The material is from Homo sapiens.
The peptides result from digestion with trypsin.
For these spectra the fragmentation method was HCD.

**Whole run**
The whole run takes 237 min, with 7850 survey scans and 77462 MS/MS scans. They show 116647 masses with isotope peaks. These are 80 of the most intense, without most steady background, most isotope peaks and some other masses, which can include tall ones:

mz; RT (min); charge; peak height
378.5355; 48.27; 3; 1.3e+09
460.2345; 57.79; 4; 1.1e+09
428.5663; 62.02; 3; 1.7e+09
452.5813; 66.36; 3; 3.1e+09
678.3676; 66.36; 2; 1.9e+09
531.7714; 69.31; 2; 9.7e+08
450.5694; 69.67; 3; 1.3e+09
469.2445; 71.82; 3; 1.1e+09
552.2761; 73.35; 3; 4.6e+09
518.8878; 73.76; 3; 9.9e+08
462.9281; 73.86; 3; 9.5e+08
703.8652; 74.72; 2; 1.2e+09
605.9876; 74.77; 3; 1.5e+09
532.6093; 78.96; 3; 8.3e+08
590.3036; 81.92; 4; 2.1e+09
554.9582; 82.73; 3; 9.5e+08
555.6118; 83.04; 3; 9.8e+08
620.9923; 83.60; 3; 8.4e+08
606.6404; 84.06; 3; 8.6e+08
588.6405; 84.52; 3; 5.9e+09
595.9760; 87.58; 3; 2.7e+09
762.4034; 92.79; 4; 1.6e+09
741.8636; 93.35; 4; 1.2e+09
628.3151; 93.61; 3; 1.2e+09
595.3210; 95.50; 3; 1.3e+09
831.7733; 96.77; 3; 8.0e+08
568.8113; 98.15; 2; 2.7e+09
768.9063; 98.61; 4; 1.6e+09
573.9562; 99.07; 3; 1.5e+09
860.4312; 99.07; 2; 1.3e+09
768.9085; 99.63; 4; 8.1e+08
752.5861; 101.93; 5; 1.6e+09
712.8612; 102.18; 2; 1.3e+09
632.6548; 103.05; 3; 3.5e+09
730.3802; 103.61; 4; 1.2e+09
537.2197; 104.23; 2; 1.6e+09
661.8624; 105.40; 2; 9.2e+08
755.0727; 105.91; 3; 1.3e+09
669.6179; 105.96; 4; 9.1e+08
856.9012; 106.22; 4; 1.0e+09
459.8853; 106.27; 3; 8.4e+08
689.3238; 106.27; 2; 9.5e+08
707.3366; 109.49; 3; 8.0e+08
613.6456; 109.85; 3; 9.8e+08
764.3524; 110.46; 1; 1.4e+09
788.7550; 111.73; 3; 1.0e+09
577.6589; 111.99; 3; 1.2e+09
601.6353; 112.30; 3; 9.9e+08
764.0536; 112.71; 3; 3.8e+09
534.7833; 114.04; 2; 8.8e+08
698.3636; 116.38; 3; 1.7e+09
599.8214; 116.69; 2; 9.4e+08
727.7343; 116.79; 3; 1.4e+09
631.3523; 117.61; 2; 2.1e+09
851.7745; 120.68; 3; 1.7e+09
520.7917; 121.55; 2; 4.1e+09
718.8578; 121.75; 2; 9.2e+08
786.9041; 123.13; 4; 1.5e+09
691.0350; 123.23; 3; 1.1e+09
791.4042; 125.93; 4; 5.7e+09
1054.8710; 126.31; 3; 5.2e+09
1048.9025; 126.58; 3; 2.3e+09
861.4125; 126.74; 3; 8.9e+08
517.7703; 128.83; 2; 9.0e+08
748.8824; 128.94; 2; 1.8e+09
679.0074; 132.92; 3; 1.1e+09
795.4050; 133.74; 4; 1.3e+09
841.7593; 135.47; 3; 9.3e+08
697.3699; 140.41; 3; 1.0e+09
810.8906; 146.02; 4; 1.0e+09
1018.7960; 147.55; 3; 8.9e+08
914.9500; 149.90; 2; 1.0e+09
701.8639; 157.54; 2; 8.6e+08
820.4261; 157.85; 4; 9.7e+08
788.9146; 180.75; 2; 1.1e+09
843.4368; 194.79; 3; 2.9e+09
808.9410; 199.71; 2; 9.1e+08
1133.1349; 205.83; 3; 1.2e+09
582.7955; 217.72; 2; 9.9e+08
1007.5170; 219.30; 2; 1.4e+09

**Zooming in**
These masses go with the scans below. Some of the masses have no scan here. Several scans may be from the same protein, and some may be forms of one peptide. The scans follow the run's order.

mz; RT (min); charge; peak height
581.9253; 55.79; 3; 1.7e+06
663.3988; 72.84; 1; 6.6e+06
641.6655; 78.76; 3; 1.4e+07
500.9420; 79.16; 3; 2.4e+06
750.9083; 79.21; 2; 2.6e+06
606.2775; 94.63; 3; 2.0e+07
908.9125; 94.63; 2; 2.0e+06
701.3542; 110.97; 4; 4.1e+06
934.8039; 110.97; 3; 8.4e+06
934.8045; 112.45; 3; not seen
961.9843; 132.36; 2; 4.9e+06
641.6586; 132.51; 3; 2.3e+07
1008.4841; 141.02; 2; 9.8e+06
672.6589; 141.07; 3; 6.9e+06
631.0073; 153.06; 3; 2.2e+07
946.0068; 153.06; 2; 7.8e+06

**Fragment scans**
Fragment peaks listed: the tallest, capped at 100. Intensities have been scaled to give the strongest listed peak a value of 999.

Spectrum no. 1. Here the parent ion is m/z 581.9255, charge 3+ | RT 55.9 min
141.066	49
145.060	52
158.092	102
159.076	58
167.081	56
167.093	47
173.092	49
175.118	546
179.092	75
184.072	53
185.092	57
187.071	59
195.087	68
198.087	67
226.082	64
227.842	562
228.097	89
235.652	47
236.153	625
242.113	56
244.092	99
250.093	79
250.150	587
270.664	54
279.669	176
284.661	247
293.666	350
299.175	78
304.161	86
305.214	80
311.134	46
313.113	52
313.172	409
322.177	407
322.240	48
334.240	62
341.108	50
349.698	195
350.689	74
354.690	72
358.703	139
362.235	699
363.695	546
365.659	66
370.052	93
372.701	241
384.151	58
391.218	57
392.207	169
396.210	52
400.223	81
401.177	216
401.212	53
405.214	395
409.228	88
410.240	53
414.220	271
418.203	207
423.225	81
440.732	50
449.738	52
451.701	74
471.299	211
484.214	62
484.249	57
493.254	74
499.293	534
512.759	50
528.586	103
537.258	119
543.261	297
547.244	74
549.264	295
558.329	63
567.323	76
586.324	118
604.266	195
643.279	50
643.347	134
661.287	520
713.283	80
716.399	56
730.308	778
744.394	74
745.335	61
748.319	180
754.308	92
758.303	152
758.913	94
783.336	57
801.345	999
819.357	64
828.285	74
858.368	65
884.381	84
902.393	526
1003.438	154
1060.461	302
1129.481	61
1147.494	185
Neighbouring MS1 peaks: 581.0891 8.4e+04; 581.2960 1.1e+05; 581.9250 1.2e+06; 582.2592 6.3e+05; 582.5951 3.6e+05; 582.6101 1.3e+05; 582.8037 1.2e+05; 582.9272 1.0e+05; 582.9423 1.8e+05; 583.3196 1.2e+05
Match: (tmtpro)-GHSGTT(ph)ASGGENER - 70%; else (tmtpro)-GHSGTTAS(ph)GGENER - 25%
Same sequence; the site is what is uncertain.
From: La-related protein 6 (LARP6, Q9BRS8)
Fragment annotation (first sequence):
- internal-GT-H2O, 141.066
- internal-SG, 145.060
- y1-NH3+, 158.092
- internal-GT, 159.076
- y1+, 175.118
- internal-GE, 187.071
- internal-EN-H2O, 226.082
- internal-EN, 244.092
- b2++, 250.150
- b3-H2O++, 284.661
- b3++, 293.666
- y2+, 304.161
- intact tag, 305.214
- b4-H2O++, 313.172
- b4++, 322.177
- a1+, 334.240
- b1+, 362.235
- b5-H2O++, 363.695
- y7-H2O++, 365.659
- b5++, 372.701
- y3-NH3+, 401.177
- b6-H3PO4++, 414.220
- y3+, 418.203
- b7-H3PO4++, 449.738
- y9-H3PO4++, 451.701
- a2+, 471.299
- b8-H3PO4++, 493.254
- b2+, 499.293
- y4+, 547.244
- precursor-H3PO4+++, 549.264
- a3+, 558.329
- b3+, 586.324
- y5+, 604.266
- y6-H2O+, 643.279
- b4+, 643.347
- y6+, 661.287
- a5+, 716.399
- y7-H2O+, 730.308
- b5+, 744.394
- y7+, 748.319
- y8-H2O+, 801.345
- y8+, 819.357
- y9-H3PO4+, 902.393
- y10-H3PO4+, 1003.438
- y11-H3PO4+, 1060.461
- y12-H3PO4+, 1147.494

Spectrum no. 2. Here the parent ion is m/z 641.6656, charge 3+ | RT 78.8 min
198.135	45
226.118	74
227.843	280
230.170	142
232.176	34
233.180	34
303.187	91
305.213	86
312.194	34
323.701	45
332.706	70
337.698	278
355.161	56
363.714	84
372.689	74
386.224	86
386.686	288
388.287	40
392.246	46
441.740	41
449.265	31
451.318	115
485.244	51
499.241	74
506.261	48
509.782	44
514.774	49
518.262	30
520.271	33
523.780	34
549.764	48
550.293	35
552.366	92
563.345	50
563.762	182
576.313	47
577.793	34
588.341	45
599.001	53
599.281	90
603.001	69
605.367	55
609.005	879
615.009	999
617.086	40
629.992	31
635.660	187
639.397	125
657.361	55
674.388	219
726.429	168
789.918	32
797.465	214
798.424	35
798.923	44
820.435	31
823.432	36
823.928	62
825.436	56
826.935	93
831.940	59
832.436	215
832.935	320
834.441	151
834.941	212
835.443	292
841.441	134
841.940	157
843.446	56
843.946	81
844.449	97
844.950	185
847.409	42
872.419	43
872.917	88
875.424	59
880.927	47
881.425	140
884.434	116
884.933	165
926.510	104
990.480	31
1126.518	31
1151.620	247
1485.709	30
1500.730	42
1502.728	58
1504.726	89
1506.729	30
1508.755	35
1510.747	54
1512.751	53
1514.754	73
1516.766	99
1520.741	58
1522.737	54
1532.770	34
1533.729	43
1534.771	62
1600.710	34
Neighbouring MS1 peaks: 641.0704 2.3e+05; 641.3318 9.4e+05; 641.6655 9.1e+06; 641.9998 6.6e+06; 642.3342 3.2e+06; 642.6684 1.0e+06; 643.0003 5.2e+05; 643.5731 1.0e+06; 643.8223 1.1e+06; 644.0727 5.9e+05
Match: (tmtpro)-SGRS(ph)PQEASSTK(tmtpro) - 99%
From: Protein lin-28 homolog B (LIN28B, Q6ZN17)
Fragment annotation:
- b3++, 303.187
- intact tag, 305.213
- b4-H3PO4++, 337.698
- internal-PQE, 355.161
- b5-H3PO4++, 386.224
- b4++, 386.686
- b1+, 392.246
- b2+, 449.265
- y1+, 451.318
- b6++, 499.241
- b7-H3PO4++, 514.774
- b8-H3PO4++, 550.293
- y2+, 552.366
- b7++, 563.762
- y8++, 576.313
- b3-NH3+, 588.341
- b8++, 599.281
- b3+, 605.367
- precursor-H3PO4+++, 609.005
- precursor-H2O+++, 635.660
- y3+, 639.397
- b4-H3PO4+, 674.388
- y4+, 726.429
- y5+, 797.465
- y6+, 926.510
- b7+, 1126.518
- y8+, 1151.620

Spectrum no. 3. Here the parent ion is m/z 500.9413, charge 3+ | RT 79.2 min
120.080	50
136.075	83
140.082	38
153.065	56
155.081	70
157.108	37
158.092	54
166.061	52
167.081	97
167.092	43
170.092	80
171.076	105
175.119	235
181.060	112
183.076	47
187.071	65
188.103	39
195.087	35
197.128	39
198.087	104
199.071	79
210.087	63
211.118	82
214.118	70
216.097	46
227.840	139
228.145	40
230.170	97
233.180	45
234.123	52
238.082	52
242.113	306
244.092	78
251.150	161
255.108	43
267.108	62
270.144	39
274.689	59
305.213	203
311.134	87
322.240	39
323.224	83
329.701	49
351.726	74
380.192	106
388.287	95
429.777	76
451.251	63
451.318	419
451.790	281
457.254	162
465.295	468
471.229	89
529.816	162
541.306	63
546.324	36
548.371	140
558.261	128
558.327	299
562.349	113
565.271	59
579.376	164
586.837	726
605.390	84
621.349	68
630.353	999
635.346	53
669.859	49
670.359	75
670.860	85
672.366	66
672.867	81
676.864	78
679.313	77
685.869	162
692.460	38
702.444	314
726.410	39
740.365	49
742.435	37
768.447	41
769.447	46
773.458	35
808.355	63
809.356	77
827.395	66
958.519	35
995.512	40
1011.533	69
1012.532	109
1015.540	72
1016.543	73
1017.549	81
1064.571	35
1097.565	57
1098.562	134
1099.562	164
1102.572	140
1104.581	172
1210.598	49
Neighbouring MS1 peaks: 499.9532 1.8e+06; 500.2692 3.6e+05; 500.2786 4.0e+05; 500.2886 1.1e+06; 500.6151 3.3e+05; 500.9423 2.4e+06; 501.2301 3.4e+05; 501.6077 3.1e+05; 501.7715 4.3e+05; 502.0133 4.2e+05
Match: (ac)-AQSGGEARPGPK(tmtpro) - 99%
From: La-related protein 6 (LARP6, Q9BRS8)
Fragment annotation:
- internal-PG, 155.081
- internal-GE, 187.071
- internal-QS-CO, 188.103
- internal-QS-H2O, 198.087
- a2+, 214.118
- internal-QS, 216.097
- internal-AR, 228.145
- b2+, 242.113
- internal-GGE, 244.092
- y2++, 274.689
- intact tag, 305.213
- b3-H2O+, 311.134
- y4++, 351.726
- y5++, 429.777
- y1+, 451.318
- y6++, 465.295
- y7++, 529.816
- y2+, 548.371
- y8++, 558.327
- y9++, 586.837
- y3+, 605.390
- y10-H2O++, 621.349
- y10++, 630.353
- y11-NH3++, 685.869
- y4+, 702.444

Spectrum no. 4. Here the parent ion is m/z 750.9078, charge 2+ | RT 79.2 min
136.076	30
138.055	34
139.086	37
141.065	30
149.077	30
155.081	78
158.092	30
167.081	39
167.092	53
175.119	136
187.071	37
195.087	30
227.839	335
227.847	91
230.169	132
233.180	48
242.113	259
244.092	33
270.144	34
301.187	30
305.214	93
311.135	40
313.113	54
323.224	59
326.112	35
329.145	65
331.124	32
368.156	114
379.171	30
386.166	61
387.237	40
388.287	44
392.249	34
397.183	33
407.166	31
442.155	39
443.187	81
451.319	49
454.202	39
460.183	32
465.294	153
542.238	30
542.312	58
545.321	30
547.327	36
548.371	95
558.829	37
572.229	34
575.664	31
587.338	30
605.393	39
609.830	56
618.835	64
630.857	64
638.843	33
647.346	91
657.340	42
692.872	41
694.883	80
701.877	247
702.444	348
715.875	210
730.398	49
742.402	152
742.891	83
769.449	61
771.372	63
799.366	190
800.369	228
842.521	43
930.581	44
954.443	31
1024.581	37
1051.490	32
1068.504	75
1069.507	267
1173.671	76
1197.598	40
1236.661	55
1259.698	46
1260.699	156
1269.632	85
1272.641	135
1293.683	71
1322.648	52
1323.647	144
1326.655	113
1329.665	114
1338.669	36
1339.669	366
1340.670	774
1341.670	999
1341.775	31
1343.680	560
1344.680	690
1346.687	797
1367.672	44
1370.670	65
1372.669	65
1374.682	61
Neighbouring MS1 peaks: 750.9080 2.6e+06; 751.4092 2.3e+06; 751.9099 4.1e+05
The same neutral mass as scan 3, at another charge and at about the same time. The peaks in common include scan 3's b2+, y1+, y2+, y3+, y4+ and y6++.
Match: (ac)-AQSGGEARPGPK(tmtpro) - 99%
From: La-related protein 6 (LARP6, Q9BRS8)
Fragment annotation:
- b2+, 242.113
- intact tag, 305.214
- b3-H2O+, 311.135
- b3+, 329.145
- b4-H2O+, 368.156
- b4+, 386.166
- b5+, 443.187
- y1+, 451.319
- y6++, 465.294
- y2+, 548.371
- b6+, 572.229
- y3+, 605.393
- y4+, 702.444
- a8+, 771.372
- b8+, 799.366
- y10+, 1259.698

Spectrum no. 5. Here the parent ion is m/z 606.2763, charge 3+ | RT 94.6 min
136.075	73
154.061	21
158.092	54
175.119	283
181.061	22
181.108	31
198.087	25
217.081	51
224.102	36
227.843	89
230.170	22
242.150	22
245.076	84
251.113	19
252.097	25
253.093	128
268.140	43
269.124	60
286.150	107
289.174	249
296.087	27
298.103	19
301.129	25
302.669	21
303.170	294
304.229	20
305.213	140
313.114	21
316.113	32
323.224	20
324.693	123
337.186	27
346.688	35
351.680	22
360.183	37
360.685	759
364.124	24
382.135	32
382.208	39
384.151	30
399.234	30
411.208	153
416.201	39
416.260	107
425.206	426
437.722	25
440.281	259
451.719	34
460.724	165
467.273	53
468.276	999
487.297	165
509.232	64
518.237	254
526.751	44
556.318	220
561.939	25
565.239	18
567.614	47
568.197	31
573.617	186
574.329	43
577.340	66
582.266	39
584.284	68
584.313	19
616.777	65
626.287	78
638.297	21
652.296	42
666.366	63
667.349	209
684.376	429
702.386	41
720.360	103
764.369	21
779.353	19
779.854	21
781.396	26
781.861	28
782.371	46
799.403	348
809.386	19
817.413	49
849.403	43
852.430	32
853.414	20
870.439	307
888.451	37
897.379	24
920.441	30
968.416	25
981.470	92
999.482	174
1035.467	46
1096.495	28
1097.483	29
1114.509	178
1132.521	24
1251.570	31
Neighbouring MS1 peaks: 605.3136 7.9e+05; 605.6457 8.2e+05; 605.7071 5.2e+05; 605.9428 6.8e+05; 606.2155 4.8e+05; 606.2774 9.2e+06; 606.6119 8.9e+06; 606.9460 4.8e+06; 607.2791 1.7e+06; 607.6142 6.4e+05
Match: (tmtpro)-YHDEADQS(ph)ALQR - 99%
From: General transcription factor 3C polypeptide 1 (GTF3C1, Q12789)
Fragment annotation:
- Imm-Y, 136.075
- y1-NH3+, 158.092
- y1+, 175.119
- internal-DE-CO, 217.081
- internal-LQ, 242.150
- internal-DE, 245.076
- internal-HD, 253.093
- y2-NH3+, 286.150
- internal-DEA-H2O, 298.103
- b2++, 303.170
- intact tag, 305.213
- internal-DEA, 316.113
- b3-H2O++, 351.680
- b3++, 360.685
- internal-HDE-H2O, 364.124
- internal-HDE, 382.135
- y3-NH3+, 399.234
- b4-H2O++, 416.201
- y3+, 416.260
- b4++, 425.206
- a1+, 440.281
- b5-H2O++, 451.719
- b5++, 460.724
- b1+, 468.276
- y4+, 487.297
- b6-H2O++, 509.232
- b6++, 518.237
- y5-H3PO4+, 556.318
- precursor-H3PO4+++, 573.617
- a2+, 577.340
- b7++, 582.266
- b8-H3PO4++, 616.777
- y11-H3PO4++, 626.287
- b9-H3PO4++, 652.296
- y6-H3PO4+, 684.376
- b3+, 720.360
- y7-H3PO4+, 799.403
- b4+, 849.403
- y8-H3PO4+, 870.439
- y7+, 897.379
- b5+, 920.441
- y8+, 968.416
- y9-H3PO4+, 999.482
- b6+, 1035.467
- y10-H3PO4+, 1114.509
- y11-H3PO4+, 1251.570

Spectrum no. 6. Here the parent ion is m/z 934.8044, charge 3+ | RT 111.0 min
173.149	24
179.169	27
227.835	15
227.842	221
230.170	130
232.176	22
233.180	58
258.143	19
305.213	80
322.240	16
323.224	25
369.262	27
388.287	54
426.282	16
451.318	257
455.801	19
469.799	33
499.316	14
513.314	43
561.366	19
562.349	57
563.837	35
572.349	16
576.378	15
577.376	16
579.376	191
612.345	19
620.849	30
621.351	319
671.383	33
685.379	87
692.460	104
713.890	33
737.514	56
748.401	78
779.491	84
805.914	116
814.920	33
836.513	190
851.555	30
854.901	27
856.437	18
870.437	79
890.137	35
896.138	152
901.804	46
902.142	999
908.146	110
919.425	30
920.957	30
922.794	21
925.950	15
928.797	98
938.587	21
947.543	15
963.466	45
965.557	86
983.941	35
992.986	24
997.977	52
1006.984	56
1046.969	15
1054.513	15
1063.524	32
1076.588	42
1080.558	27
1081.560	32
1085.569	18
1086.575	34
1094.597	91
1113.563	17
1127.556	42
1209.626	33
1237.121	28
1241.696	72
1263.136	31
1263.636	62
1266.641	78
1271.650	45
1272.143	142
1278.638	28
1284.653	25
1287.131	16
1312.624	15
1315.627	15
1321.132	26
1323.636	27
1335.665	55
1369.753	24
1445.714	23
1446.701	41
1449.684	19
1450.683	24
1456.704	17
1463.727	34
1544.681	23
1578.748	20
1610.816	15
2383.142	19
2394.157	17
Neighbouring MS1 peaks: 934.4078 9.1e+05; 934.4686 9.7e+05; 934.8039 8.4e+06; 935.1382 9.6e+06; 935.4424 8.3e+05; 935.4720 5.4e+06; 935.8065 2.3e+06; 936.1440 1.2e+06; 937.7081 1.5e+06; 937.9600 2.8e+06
Match: (tmtpro)-K(tmtpro)NSSTDQGS(ph)DEEGSLQK(tmtpro) - 99%
From: General transcription factor 3C polypeptide 1 (GTF3C1, Q12789)
Fragment annotation:
- internal-GSL, 258.143
- intact tag, 305.213
- b1++, 369.262
- b2++, 426.282
- y1+, 451.318
- b3++, 469.799
- b4++, 513.314
- y2-H2O+, 561.366
- y2-NH3+, 562.349
- b5++, 563.837
- y2+, 579.376
- b6-H2O++, 612.345
- b6++, 621.351
- b7++, 685.379
- y3+, 692.460
- b8++, 713.890
- b1+, 737.514
- b9-H3PO4++, 748.401
- y4+, 779.491
- b10-H3PO4++, 805.914
- y5+, 836.513
- b2+, 851.555
- b10++, 854.901
- b11-H3PO4++, 870.437
- precursor-H3PO4+++, 902.142
- b11++, 919.425
- precursor-H2O+++, 928.797
- b3+, 938.587
- y6-H2O+, 947.543
- b13-H3PO4++, 963.466
- y6+, 965.557
- b12++, 983.941
- b14-H3PO4++, 1006.984
- b14-H2O++, 1046.969
- b15-H3PO4++, 1063.524
- y7-H2O+, 1076.588
- y7+, 1094.597
- b16-H3PO4++, 1127.556
- y8+, 1209.626
- b6+, 1241.696
- y9-H3PO4+, 1278.638
- y10-H3PO4+, 1335.665
- b7+, 1369.753
- y11-H3PO4+, 1463.727
- y11-NH3+, 1544.681
- y12-H3PO4+, 1578.748
- b10-H3PO4+, 1610.816

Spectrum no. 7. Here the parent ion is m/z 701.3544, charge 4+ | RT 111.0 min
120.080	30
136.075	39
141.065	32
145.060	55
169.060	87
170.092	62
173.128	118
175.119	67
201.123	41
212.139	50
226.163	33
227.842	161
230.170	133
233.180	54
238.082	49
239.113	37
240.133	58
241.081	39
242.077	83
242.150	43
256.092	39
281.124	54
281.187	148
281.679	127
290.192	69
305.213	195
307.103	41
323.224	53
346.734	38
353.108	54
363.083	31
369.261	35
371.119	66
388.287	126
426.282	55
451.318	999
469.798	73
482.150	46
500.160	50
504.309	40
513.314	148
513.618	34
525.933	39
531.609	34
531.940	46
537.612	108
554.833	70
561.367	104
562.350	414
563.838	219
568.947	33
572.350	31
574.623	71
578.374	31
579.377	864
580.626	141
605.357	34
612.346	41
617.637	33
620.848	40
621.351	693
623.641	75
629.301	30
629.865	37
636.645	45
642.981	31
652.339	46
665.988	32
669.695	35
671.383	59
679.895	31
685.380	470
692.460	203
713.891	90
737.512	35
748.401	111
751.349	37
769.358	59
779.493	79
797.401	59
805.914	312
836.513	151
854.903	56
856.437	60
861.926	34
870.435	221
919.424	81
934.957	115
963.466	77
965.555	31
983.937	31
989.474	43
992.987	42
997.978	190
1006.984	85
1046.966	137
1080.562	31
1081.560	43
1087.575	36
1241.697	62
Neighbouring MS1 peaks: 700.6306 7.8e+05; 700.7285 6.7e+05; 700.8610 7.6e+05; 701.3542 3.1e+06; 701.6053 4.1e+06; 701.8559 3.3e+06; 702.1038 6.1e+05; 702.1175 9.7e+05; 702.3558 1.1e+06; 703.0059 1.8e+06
Same neutral mass as scan 6, at another charge and at about the same time. Shared peaks include scan 6's b11++, b12++, y1+, y2+, y3+, y4+, y5+ and y6+.
Match: (tmtpro)-K(tmtpro)NSSTDQGS(ph)DEEGSLQK(tmtpro) - 99%
From: General transcription factor 3C polypeptide 1 (GTF3C1, Q12789)
Fragment annotation:
- internal-GS, 145.060
- internal-SL-CO, 173.128
- internal-SL, 201.123
- y1++, 226.163
- internal-LQ, 242.150
- y2-NH3++, 281.679
- y2++, 290.192
- intact tag, 305.213
- y3++, 346.734
- b1++, 369.261
- b2++, 426.282
- y1+, 451.318
- b3++, 469.798
- b4-H2O++, 504.309
- b4++, 513.314
- b5-H2O++, 554.833
- y2-H2O+, 561.367
- y2-NH3+, 562.350
- b5++, 563.838
- y2+, 579.377
- b6-H2O++, 612.346
- b6++, 621.351
- b7++, 685.380
- y3+, 692.460
- b8++, 713.891
- b1+, 737.512
- b9-H3PO4++, 748.401
- y4+, 779.493
- b10-H3PO4++, 805.914
- y5+, 836.513
- b10++, 854.903
- b11-H3PO4++, 870.435
- b11++, 919.424
- b12-H3PO4++, 934.957
- b13-H3PO4++, 963.466
- y6+, 965.555
- b12++, 983.937
- b14-H3PO4++, 1006.984
- b14-H2O++, 1046.966
- b6+, 1241.697

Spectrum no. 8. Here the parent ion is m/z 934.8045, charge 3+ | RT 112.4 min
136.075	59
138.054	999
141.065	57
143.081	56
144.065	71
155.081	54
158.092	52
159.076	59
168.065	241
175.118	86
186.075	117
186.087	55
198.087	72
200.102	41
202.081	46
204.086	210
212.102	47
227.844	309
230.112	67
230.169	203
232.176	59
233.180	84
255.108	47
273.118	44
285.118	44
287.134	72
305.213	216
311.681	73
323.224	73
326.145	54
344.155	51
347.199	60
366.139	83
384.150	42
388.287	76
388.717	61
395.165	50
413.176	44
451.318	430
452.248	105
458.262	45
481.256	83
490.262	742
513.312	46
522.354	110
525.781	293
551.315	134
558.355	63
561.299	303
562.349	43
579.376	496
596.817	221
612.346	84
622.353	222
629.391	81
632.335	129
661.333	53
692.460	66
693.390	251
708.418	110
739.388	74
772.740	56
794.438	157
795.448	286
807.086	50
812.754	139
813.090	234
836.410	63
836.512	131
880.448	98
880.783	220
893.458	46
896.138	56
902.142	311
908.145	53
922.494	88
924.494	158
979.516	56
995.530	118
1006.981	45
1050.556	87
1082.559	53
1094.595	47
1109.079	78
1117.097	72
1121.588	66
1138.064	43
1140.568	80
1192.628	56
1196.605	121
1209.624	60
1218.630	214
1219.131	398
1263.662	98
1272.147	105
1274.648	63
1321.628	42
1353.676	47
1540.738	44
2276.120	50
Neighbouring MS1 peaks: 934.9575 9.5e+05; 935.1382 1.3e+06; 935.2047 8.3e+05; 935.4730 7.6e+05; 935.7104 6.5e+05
The same precursor as scan 6. A modification may sit on another residue here, which would move the fragments between the two sites. Shared peaks include that scan's b4++, y1+, y2+, y3+, y5+, y7+ and y8+.
Match: (tmtpro)-K(tmtpro)NSST(ph)DQGSDEEGSLQK(tmtpro) - 70%; else (tmtpro)-K(tmtpro)NSS(ph)TDQGSDEEGSLQK(tmtpro) - 10%; else (tmtpro)-K(tmtpro)NS(ph)STDQGSDEEGSLQK(tmtpro) - 5%
Same sequence; the site is what is uncertain.
From: General transcription factor 3C polypeptide 1 (GTF3C1, Q12789)
Fragment annotation (first sequence):
- intact tag, 305.213
- y1+, 451.318
- b4++, 513.312
- y2-NH3+, 562.349
- y2+, 579.376
- b6-H3PO4++, 612.346
- b6++, 661.333
- y3+, 692.460
- y5+, 836.512
- precursor-H3PO4+++, 902.142
- b14-H3PO4++, 1006.981
- y7+, 1094.595
- y8+, 1209.624
- y10+, 1353.676

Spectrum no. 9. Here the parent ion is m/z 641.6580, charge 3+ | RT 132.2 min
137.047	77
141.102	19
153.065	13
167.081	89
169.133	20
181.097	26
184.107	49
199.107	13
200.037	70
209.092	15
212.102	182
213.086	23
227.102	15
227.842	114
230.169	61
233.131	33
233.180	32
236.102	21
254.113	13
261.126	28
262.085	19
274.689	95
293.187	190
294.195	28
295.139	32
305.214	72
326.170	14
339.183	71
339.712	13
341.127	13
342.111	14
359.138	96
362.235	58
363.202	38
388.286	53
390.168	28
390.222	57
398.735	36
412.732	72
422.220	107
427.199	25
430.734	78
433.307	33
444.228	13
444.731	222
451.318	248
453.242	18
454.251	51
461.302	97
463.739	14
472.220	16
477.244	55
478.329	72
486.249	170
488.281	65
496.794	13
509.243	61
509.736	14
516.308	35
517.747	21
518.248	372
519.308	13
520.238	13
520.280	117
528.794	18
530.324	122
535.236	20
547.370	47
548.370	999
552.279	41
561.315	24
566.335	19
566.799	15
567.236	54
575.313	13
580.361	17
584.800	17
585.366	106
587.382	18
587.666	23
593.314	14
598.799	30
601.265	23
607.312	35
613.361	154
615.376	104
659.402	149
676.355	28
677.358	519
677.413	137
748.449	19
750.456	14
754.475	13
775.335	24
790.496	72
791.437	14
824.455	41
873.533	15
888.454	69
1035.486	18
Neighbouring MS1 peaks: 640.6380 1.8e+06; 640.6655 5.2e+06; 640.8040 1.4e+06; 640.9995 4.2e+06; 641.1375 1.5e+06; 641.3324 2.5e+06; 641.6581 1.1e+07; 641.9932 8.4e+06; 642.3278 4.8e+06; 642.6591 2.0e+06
Match: (tmtpro)-GVS(ph)M(ox)PNM(ox)LEPK(tmtpro) - 99%
From: Actin-binding LIM protein 1 (ABLIM1, O14639)
Fragment annotation:
- y2++, 274.689
- intact tag, 305.214
- internal-M(ox)PN, 359.138
- b1+, 362.235
- internal-M(ox)LE, 390.168
- a2+, 433.307
- y1+, 451.318
- b2+, 461.302
- internal-PNM(ox)L, 472.220
- b3-H3PO4+, 530.324
- y2+, 548.370
- internal-PNM(ox)LE, 601.265
- y3-H2O+, 659.402
- b4-H3PO4+, 677.358
- y3+, 677.413
- b4+, 775.335
- y4+, 790.496
- y5-CH4SO+, 873.533
- b6-H3PO4+, 888.454
- b7-H3PO4+, 1035.486

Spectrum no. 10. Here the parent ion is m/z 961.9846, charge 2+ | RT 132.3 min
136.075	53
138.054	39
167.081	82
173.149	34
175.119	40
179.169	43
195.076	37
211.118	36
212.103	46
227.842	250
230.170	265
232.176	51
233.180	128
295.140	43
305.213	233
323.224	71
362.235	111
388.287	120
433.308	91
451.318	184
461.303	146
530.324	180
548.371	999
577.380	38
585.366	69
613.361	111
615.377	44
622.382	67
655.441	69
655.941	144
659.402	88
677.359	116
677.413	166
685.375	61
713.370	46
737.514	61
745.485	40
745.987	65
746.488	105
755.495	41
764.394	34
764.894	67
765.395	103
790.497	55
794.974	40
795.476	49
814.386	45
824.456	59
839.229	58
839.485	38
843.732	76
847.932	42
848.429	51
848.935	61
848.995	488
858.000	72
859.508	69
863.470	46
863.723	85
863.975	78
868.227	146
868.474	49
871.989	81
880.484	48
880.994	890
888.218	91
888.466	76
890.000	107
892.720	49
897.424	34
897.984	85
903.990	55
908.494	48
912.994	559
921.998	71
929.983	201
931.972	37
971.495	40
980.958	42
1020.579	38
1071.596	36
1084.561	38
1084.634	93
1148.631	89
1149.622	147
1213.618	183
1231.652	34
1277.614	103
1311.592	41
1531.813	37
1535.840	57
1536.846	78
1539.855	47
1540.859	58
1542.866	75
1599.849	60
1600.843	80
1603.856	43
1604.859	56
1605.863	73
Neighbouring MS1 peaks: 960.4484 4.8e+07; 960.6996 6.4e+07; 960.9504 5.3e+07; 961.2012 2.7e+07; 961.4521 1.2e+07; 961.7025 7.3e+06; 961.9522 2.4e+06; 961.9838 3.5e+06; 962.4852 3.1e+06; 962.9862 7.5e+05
Same neutral mass as scan 9, at another charge and at about the same time. Recurring here: that scan's b1+, b2+, y1+, y2+, y3+ and y4+.
Match: (tmtpro)-GVS(ph)M(ox)PNM(ox)LEPK(tmtpro) - 99%
From: Actin-binding LIM protein 1 (ABLIM1, O14639)
Fragment annotation:
- intact tag, 305.213
- b1+, 362.235
- a2+, 433.308
- y1+, 451.318
- b2+, 461.303
- b3-H3PO4+, 530.324
- y2+, 548.371
- y3-H2O+, 659.402
- b4-H3PO4+, 677.359
- y3+, 677.413
- y4+, 790.497
- precursor-H3PO4++, 912.994
- precursor-CH4SO++, 929.983
- y7-CH4SO+, 1084.634
- y7+, 1148.631
- b9-H3PO4+, 1277.614
- b9-CH4SO+, 1311.592

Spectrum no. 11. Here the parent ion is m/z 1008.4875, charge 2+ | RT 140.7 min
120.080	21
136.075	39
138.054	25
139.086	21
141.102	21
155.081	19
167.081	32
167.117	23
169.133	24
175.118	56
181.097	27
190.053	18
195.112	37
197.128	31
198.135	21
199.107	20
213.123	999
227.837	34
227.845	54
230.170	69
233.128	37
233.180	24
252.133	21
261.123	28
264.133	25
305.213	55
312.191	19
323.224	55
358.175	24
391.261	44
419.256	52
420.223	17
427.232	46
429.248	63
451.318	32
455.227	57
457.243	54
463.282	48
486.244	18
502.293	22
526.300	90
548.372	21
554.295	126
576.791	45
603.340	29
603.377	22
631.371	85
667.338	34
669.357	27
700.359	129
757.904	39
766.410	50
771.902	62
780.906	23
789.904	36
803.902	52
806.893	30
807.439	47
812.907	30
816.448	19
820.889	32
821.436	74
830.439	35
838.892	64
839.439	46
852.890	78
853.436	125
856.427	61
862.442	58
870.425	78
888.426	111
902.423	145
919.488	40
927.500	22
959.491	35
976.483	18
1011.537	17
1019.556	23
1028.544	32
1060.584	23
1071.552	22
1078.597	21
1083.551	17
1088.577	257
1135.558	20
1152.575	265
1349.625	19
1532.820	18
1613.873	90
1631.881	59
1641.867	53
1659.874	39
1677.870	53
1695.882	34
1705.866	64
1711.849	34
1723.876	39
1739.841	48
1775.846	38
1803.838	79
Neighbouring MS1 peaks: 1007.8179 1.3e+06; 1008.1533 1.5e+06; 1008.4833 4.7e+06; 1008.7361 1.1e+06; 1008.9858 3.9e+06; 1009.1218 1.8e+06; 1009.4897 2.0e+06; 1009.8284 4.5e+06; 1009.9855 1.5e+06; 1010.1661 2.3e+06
Match: (tmtpro)-NM(ox)TPYRS(ph)PPPYVPP - 99%
From: Dystroglycan 1 (DAG1, Q14118)
Fragment annotation:
- Imm-Y, 136.075
- y2-H2O+, 195.112
- y2+, 213.123
- intact tag, 305.213
- y3+, 312.191
- internal-PPY, 358.175
- a1+, 391.261
- b1+, 419.256
- internal-PPPY, 455.227
- y4-H2O+, 457.243
- b2-CH4SO+, 502.293
- internal-PPPYV, 554.295
- b7-H3PO4++, 576.791
- b3-CH4SO+, 603.340
- b3+, 667.338
- y6+, 669.357
- y7+, 766.410
- b11-H3PO4++, 803.902
- b11++, 852.890
- b12-H3PO4++, 853.436
- b12++, 902.423
- precursor-H3PO4++, 959.491
- precursor-CH4SO++, 976.483
- b6-CH4SO+, 1019.556
- b6+, 1083.551
- b7-H3PO4+, 1152.575
- y11+, 1349.625
- b12-H3PO4+, 1705.866
- b12-CH4SO+, 1739.841
- a12+, 1775.846
- b12+, 1803.838

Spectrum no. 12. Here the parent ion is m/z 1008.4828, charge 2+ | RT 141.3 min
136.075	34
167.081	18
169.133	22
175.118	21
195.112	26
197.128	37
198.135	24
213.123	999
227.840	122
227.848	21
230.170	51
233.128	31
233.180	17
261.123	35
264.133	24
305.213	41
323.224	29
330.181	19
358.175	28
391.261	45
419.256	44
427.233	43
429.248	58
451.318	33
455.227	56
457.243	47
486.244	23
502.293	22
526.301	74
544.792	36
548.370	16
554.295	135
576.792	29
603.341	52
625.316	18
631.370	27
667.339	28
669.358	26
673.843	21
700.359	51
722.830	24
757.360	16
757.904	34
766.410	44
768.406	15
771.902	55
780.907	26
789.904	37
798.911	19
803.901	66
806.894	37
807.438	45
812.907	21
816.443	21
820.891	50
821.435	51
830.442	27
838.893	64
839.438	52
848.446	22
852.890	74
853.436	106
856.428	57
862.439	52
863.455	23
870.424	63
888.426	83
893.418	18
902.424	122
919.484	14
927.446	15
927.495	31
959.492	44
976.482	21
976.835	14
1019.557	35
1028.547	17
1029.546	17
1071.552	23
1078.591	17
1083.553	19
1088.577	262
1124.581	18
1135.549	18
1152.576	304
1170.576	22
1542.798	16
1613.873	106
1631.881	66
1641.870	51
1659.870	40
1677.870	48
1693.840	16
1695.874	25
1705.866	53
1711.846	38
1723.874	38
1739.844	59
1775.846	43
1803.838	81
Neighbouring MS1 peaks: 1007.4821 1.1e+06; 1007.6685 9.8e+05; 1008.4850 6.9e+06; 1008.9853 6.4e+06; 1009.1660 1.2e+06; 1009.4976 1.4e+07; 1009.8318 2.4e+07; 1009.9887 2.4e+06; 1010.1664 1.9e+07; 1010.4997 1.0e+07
Same precursor as scan 11. Shared peaks include that scan's b3+, b6+, b11++, b12+, b12++, y2+, y6+ and y7+.
Match: (tmtpro)-NM(ox)TPYRS(ph)PPPYVPP - 99%
From: Dystroglycan 1 (DAG1, Q14118)
Fragment annotation:
- Imm-Y, 136.075
- internal-VP-CO, 169.133
- y2-H2O+, 195.112
- internal-VP, 197.128
- y2+, 213.123
- internal-PY-CO, 233.128
- internal-PY, 261.123
- intact tag, 305.213
- internal-PPY, 358.175
- a1+, 391.261
- b1+, 419.256
- internal-PPPY, 455.227
- y4-H2O+, 457.243
- b2-CH4SO+, 502.293
- internal-PPPYV, 554.295
- b7-H3PO4++, 576.792
- b3-CH4SO+, 603.341
- b8-H3PO4++, 625.316
- b3+, 667.339
- y6+, 669.358
- b9-H3PO4++, 673.843
- b9++, 722.830
- y7+, 766.410
- b11-H3PO4++, 803.901
- b11++, 852.890
- b12-H3PO4++, 853.436
- b5-CH4SO+, 863.455
- b12-H2O++, 893.418
- b12++, 902.424
- b5+, 927.446
- precursor-H3PO4++, 959.492
- precursor-CH4SO++, 976.482
- b6-CH4SO+, 1019.557
- b6+, 1083.553
- b7-H3PO4+, 1152.576
- b12-H3PO4+, 1705.866
- b12-CH4SO+, 1739.844
- a12+, 1775.846
- b12+, 1803.838

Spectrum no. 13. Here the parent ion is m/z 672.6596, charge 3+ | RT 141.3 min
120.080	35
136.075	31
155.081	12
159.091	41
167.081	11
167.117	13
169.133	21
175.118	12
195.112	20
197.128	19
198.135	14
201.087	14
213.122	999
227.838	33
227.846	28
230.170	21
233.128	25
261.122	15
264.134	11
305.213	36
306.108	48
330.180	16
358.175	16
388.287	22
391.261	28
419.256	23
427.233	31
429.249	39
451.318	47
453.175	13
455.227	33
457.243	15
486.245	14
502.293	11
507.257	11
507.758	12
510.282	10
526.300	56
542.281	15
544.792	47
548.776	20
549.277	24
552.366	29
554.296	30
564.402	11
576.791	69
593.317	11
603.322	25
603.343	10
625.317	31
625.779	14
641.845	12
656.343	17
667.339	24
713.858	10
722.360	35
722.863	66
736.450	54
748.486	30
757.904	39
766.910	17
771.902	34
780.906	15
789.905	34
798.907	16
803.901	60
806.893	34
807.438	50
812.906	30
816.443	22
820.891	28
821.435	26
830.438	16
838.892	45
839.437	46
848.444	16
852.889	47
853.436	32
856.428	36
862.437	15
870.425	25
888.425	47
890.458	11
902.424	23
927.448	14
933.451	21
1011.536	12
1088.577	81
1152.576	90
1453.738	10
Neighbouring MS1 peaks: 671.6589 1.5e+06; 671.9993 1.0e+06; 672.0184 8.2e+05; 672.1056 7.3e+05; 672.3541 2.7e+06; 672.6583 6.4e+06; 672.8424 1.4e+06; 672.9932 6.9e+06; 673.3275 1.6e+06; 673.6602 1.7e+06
The same neutral mass as scan 11, in a different charge state. Shared peaks include that scan's b1+, b3+, b11++, b12++ and y2+.
Match: (tmtpro)-NM(ox)TPYRS(ph)PPPYVPP - 99%
From: Dystroglycan 1 (DAG1, Q14118)
Fragment annotation:
- Imm-Y, 136.075
- internal-VP-CO, 169.133
- y2-H2O+, 195.112
- internal-VP, 197.128
- y2+, 213.122
- internal-PY-CO, 233.128
- internal-PY, 261.122
- intact tag, 305.213
- internal-PPY, 358.175
- a1+, 391.261
- b1+, 419.256
- internal-PPPY, 455.227
- y4-H2O+, 457.243
- b2-CH4SO+, 502.293
- b6++, 542.281
- internal-PPPYV, 554.296
- b7-H3PO4++, 576.791
- b3-CH4SO+, 603.343
- b8-H3PO4++, 625.317
- b7++, 625.779
- b3+, 667.339
- b11-H3PO4++, 803.901
- b11++, 852.889
- b12-H3PO4++, 853.436
- b12++, 902.424
- b5+, 927.448
- b7-H3PO4+, 1152.576

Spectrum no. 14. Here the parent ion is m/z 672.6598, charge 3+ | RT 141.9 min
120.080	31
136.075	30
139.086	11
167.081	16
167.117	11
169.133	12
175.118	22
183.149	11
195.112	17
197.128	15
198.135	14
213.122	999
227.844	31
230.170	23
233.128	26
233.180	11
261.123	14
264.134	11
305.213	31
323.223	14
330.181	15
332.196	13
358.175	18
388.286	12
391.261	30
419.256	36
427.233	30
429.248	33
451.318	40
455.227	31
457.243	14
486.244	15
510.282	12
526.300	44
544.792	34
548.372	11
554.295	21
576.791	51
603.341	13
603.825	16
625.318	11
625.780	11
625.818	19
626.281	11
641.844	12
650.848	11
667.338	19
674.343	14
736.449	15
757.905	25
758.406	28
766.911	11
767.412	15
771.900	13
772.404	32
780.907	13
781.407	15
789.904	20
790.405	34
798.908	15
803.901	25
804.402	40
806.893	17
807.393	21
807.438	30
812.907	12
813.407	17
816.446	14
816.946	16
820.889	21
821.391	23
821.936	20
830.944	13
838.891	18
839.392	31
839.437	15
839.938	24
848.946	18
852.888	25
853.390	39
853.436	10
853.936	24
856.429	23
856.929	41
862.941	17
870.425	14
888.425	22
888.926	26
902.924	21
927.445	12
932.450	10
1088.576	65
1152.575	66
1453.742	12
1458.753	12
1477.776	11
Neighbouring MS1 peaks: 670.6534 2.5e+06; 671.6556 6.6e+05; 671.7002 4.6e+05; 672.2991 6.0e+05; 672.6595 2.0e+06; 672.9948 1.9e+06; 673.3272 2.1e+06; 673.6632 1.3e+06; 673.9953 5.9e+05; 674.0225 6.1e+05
The same precursor as scan 13. Recurring here: scan 13's b1+, b3+, b5+, b7++, b11++ and y2+.
Match: (tmtpro)-NM(ox)TPYRS(ph)PPPYVPP - 98%
From: Dystroglycan 1 (DAG1, Q14118)
Fragment annotation:
- Imm-Y, 136.075
- internal-VP-CO, 169.133
- y2-H2O+, 195.112
- internal-VP, 197.128
- y2+, 213.122
- internal-PY-CO, 233.128
- internal-PY, 261.123
- intact tag, 305.213
- internal-PPY, 358.175
- a1+, 391.261
- b1+, 419.256
- internal-PPPY, 455.227
- y4-H2O+, 457.243
- internal-PPPYV, 554.295
- b7-H3PO4++, 576.791
- b3-CH4SO+, 603.341
- b8-H3PO4++, 625.318
- b7++, 625.780
- b7++ 13C, 626.281
- b3+, 667.338
- b11-H3PO4++, 803.901
- b11-H3PO4++ 13C, 804.402
- b11++, 852.888
- b11++ 13C, 853.390
- b12-H3PO4++, 853.436
- b5+, 927.445
- b7-H3PO4+, 1152.575

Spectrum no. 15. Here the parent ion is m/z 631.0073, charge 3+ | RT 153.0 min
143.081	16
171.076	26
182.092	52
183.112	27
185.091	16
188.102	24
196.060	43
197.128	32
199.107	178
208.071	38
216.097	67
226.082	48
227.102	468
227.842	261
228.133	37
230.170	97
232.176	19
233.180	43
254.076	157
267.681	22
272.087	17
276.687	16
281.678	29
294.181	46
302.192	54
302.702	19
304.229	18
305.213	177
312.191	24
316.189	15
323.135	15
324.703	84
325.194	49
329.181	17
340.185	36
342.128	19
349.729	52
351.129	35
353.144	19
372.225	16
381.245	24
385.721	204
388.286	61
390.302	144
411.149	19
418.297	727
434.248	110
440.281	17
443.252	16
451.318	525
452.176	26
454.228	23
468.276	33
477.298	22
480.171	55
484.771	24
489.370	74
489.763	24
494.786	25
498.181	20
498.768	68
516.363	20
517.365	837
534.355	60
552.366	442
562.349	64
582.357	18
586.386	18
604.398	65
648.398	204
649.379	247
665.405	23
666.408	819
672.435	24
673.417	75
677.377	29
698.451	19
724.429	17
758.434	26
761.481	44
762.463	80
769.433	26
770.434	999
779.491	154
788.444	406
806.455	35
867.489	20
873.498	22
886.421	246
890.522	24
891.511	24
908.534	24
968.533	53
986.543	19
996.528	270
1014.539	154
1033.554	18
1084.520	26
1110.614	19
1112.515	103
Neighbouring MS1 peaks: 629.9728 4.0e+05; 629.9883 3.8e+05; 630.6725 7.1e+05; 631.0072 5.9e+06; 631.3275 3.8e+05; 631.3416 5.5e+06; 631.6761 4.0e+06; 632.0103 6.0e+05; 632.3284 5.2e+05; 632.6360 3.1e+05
Match: (tmtpro)-LVSS(ph)DPEINTK(tmtpro) - 99%
From: Nuclear migration protein nudC (NUDC, Q9Y266)
Fragment annotation:
- internal-NT-CO, 188.102
- internal-PE-CO, 199.107
- internal-NT, 216.097
- internal-PE, 227.102
- internal-IN, 228.133
- y2-H2O++, 267.681
- y2++, 276.687
- intact tag, 305.213
- y3-H2O++, 324.703
- y3-NH3++, 325.194
- internal-INT, 329.181
- internal-PEI, 340.185
- internal-DPE, 342.128
- y4-H2O++, 381.245
- a1+, 390.302
- b1+, 418.297
- y1+, 451.318
- internal-PEIN, 454.228
- a2+, 489.370
- y6-NH3++, 494.786
- b2+, 517.365
- y2-H2O+, 534.355
- y2+, 552.366
- b3-H2O+, 586.386
- b3+, 604.398
- y3-H2O+, 648.398
- y3-NH3+, 649.379
- y3+, 666.408
- b4-H3PO4+, 673.417
- y4-H2O+, 761.481
- y4-NH3+, 762.463
- y4+, 779.491
- b5-H3PO4+, 788.444
- b5+, 886.421
- y5-H2O+, 890.522
- y5-NH3+, 891.511
- y5+, 908.534
- b7-H3PO4+, 1014.539
- a7+, 1084.520
- b7+, 1112.515

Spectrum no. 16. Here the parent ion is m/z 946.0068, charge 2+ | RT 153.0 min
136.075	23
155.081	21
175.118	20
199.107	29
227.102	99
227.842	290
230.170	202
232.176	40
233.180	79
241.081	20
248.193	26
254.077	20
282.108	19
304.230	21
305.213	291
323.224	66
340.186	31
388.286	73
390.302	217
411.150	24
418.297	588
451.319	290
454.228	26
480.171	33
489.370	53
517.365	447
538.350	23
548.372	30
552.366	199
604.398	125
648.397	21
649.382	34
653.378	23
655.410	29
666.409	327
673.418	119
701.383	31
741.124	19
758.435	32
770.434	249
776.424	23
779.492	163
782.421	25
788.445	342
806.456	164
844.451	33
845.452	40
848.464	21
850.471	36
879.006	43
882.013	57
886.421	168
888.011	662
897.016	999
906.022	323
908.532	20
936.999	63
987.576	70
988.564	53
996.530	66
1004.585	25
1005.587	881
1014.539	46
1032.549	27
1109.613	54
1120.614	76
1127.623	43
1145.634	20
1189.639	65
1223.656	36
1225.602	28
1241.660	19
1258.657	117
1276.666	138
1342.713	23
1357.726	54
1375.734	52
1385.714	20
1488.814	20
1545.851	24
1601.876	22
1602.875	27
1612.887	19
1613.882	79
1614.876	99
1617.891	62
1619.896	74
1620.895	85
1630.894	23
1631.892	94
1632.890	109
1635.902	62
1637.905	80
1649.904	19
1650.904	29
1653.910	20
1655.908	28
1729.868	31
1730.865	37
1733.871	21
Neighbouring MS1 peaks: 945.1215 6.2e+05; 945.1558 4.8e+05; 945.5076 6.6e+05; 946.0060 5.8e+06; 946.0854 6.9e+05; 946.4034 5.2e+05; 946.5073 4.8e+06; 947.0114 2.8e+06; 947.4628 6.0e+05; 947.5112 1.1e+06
Same neutral mass as scan 15, in a different charge state and at about the same time. The peaks in common include that scan's b2+, b3+, b5+, y1+, y2+, y3+, y4+ and y5+.
Match: (tmtpro)-LVSS(ph)DPEINTK(tmtpro) - 99%
From: Nuclear migration protein nudC (NUDC, Q9Y266)
Fragment annotation:
- internal-PE-CO, 199.107
- internal-PE, 227.102
- intact tag, 305.213
- internal-PEI, 340.186
- a1+, 390.302
- b1+, 418.297
- y1+, 451.319
- internal-PEIN, 454.228
- a2+, 489.370
- b2+, 517.365
- y2+, 552.366
- b3+, 604.398
- y3-H2O+, 648.397
- y3-NH3+, 649.382
- y3+, 666.409
- b4-H3PO4+, 673.418
- y4+, 779.492
- b5-H3PO4+, 788.445
- b5+, 886.421
- precursor-H3PO4++, 897.016
- y5+, 908.532
- precursor-H2O++, 936.999
- y6-H2O+, 987.576
- y6-NH3+, 988.564
- y6+, 1005.587
- b7-H3PO4+, 1014.539
- y7+, 1120.614
- b8-H3PO4+, 1127.623
- y8-H3PO4+, 1189.639
- b8+, 1225.602
- b9-H3PO4+, 1241.660
- y9-H3PO4+, 1276.666
- b10-H3PO4+, 1342.713
- y10-H3PO4+, 1375.734

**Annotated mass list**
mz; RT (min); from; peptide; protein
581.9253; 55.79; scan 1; (tmtpro)-GHSGTT(ph)ASGGENER (site uncertain); LARP6
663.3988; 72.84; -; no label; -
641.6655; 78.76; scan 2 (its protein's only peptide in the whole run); (tmtpro)-SGRS(ph)PQEASSTK(tmtpro); LIN28B (rests on one peptide)
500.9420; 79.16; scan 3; (ac)-AQSGGEARPGPK(tmtpro); LARP6
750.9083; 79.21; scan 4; (ac)-AQSGGEARPGPK(tmtpro); LARP6
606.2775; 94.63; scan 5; (tmtpro)-YHDEADQS(ph)ALQR; GTF3C1
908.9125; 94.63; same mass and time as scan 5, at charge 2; (tmtpro)-YHDEADQS(ph)ALQR; GTF3C1
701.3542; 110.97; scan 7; (tmtpro)-K(tmtpro)NSSTDQGS(ph)DEEGSLQK(tmtpro); GTF3C1
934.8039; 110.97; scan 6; (tmtpro)-K(tmtpro)NSSTDQGS(ph)DEEGSLQK(tmtpro); GTF3C1
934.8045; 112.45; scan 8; (tmtpro)-K(tmtpro)NSST(ph)DQGSDEEGSLQK(tmtpro) (site uncertain); GTF3C1
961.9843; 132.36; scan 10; (tmtpro)-GVS(ph)M(ox)PNM(ox)LEPK(tmtpro); ABLIM1
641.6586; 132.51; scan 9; (tmtpro)-GVS(ph)M(ox)PNM(ox)LEPK(tmtpro); ABLIM1
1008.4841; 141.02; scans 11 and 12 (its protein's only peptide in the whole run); (tmtpro)-NM(ox)TPYRS(ph)PPPYVPP; DAG1 (rests on one peptide)
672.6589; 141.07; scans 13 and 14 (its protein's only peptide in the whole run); (tmtpro)-NM(ox)TPYRS(ph)PPPYVPP; DAG1 (rests on one peptide)
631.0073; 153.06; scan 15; (tmtpro)-LVSS(ph)DPEINTK(tmtpro); NUDC
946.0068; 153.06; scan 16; (tmtpro)-LVSS(ph)DPEINTK(tmtpro); NUDC

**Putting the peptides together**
- Scans 1, 3 and 4: 2 peptides of La-related protein 6 (LARP6, Q9BRS8). These scans cover residues 2-13 and 65-78 of its 491 residues.
- Scans 5, 6, 7 and 8: 2 peptides of General transcription factor 3C polypeptide 1 (GTF3C1, Q12789). These scans cover residues 1060-1076 and 1246-1257 of its 2109 residues.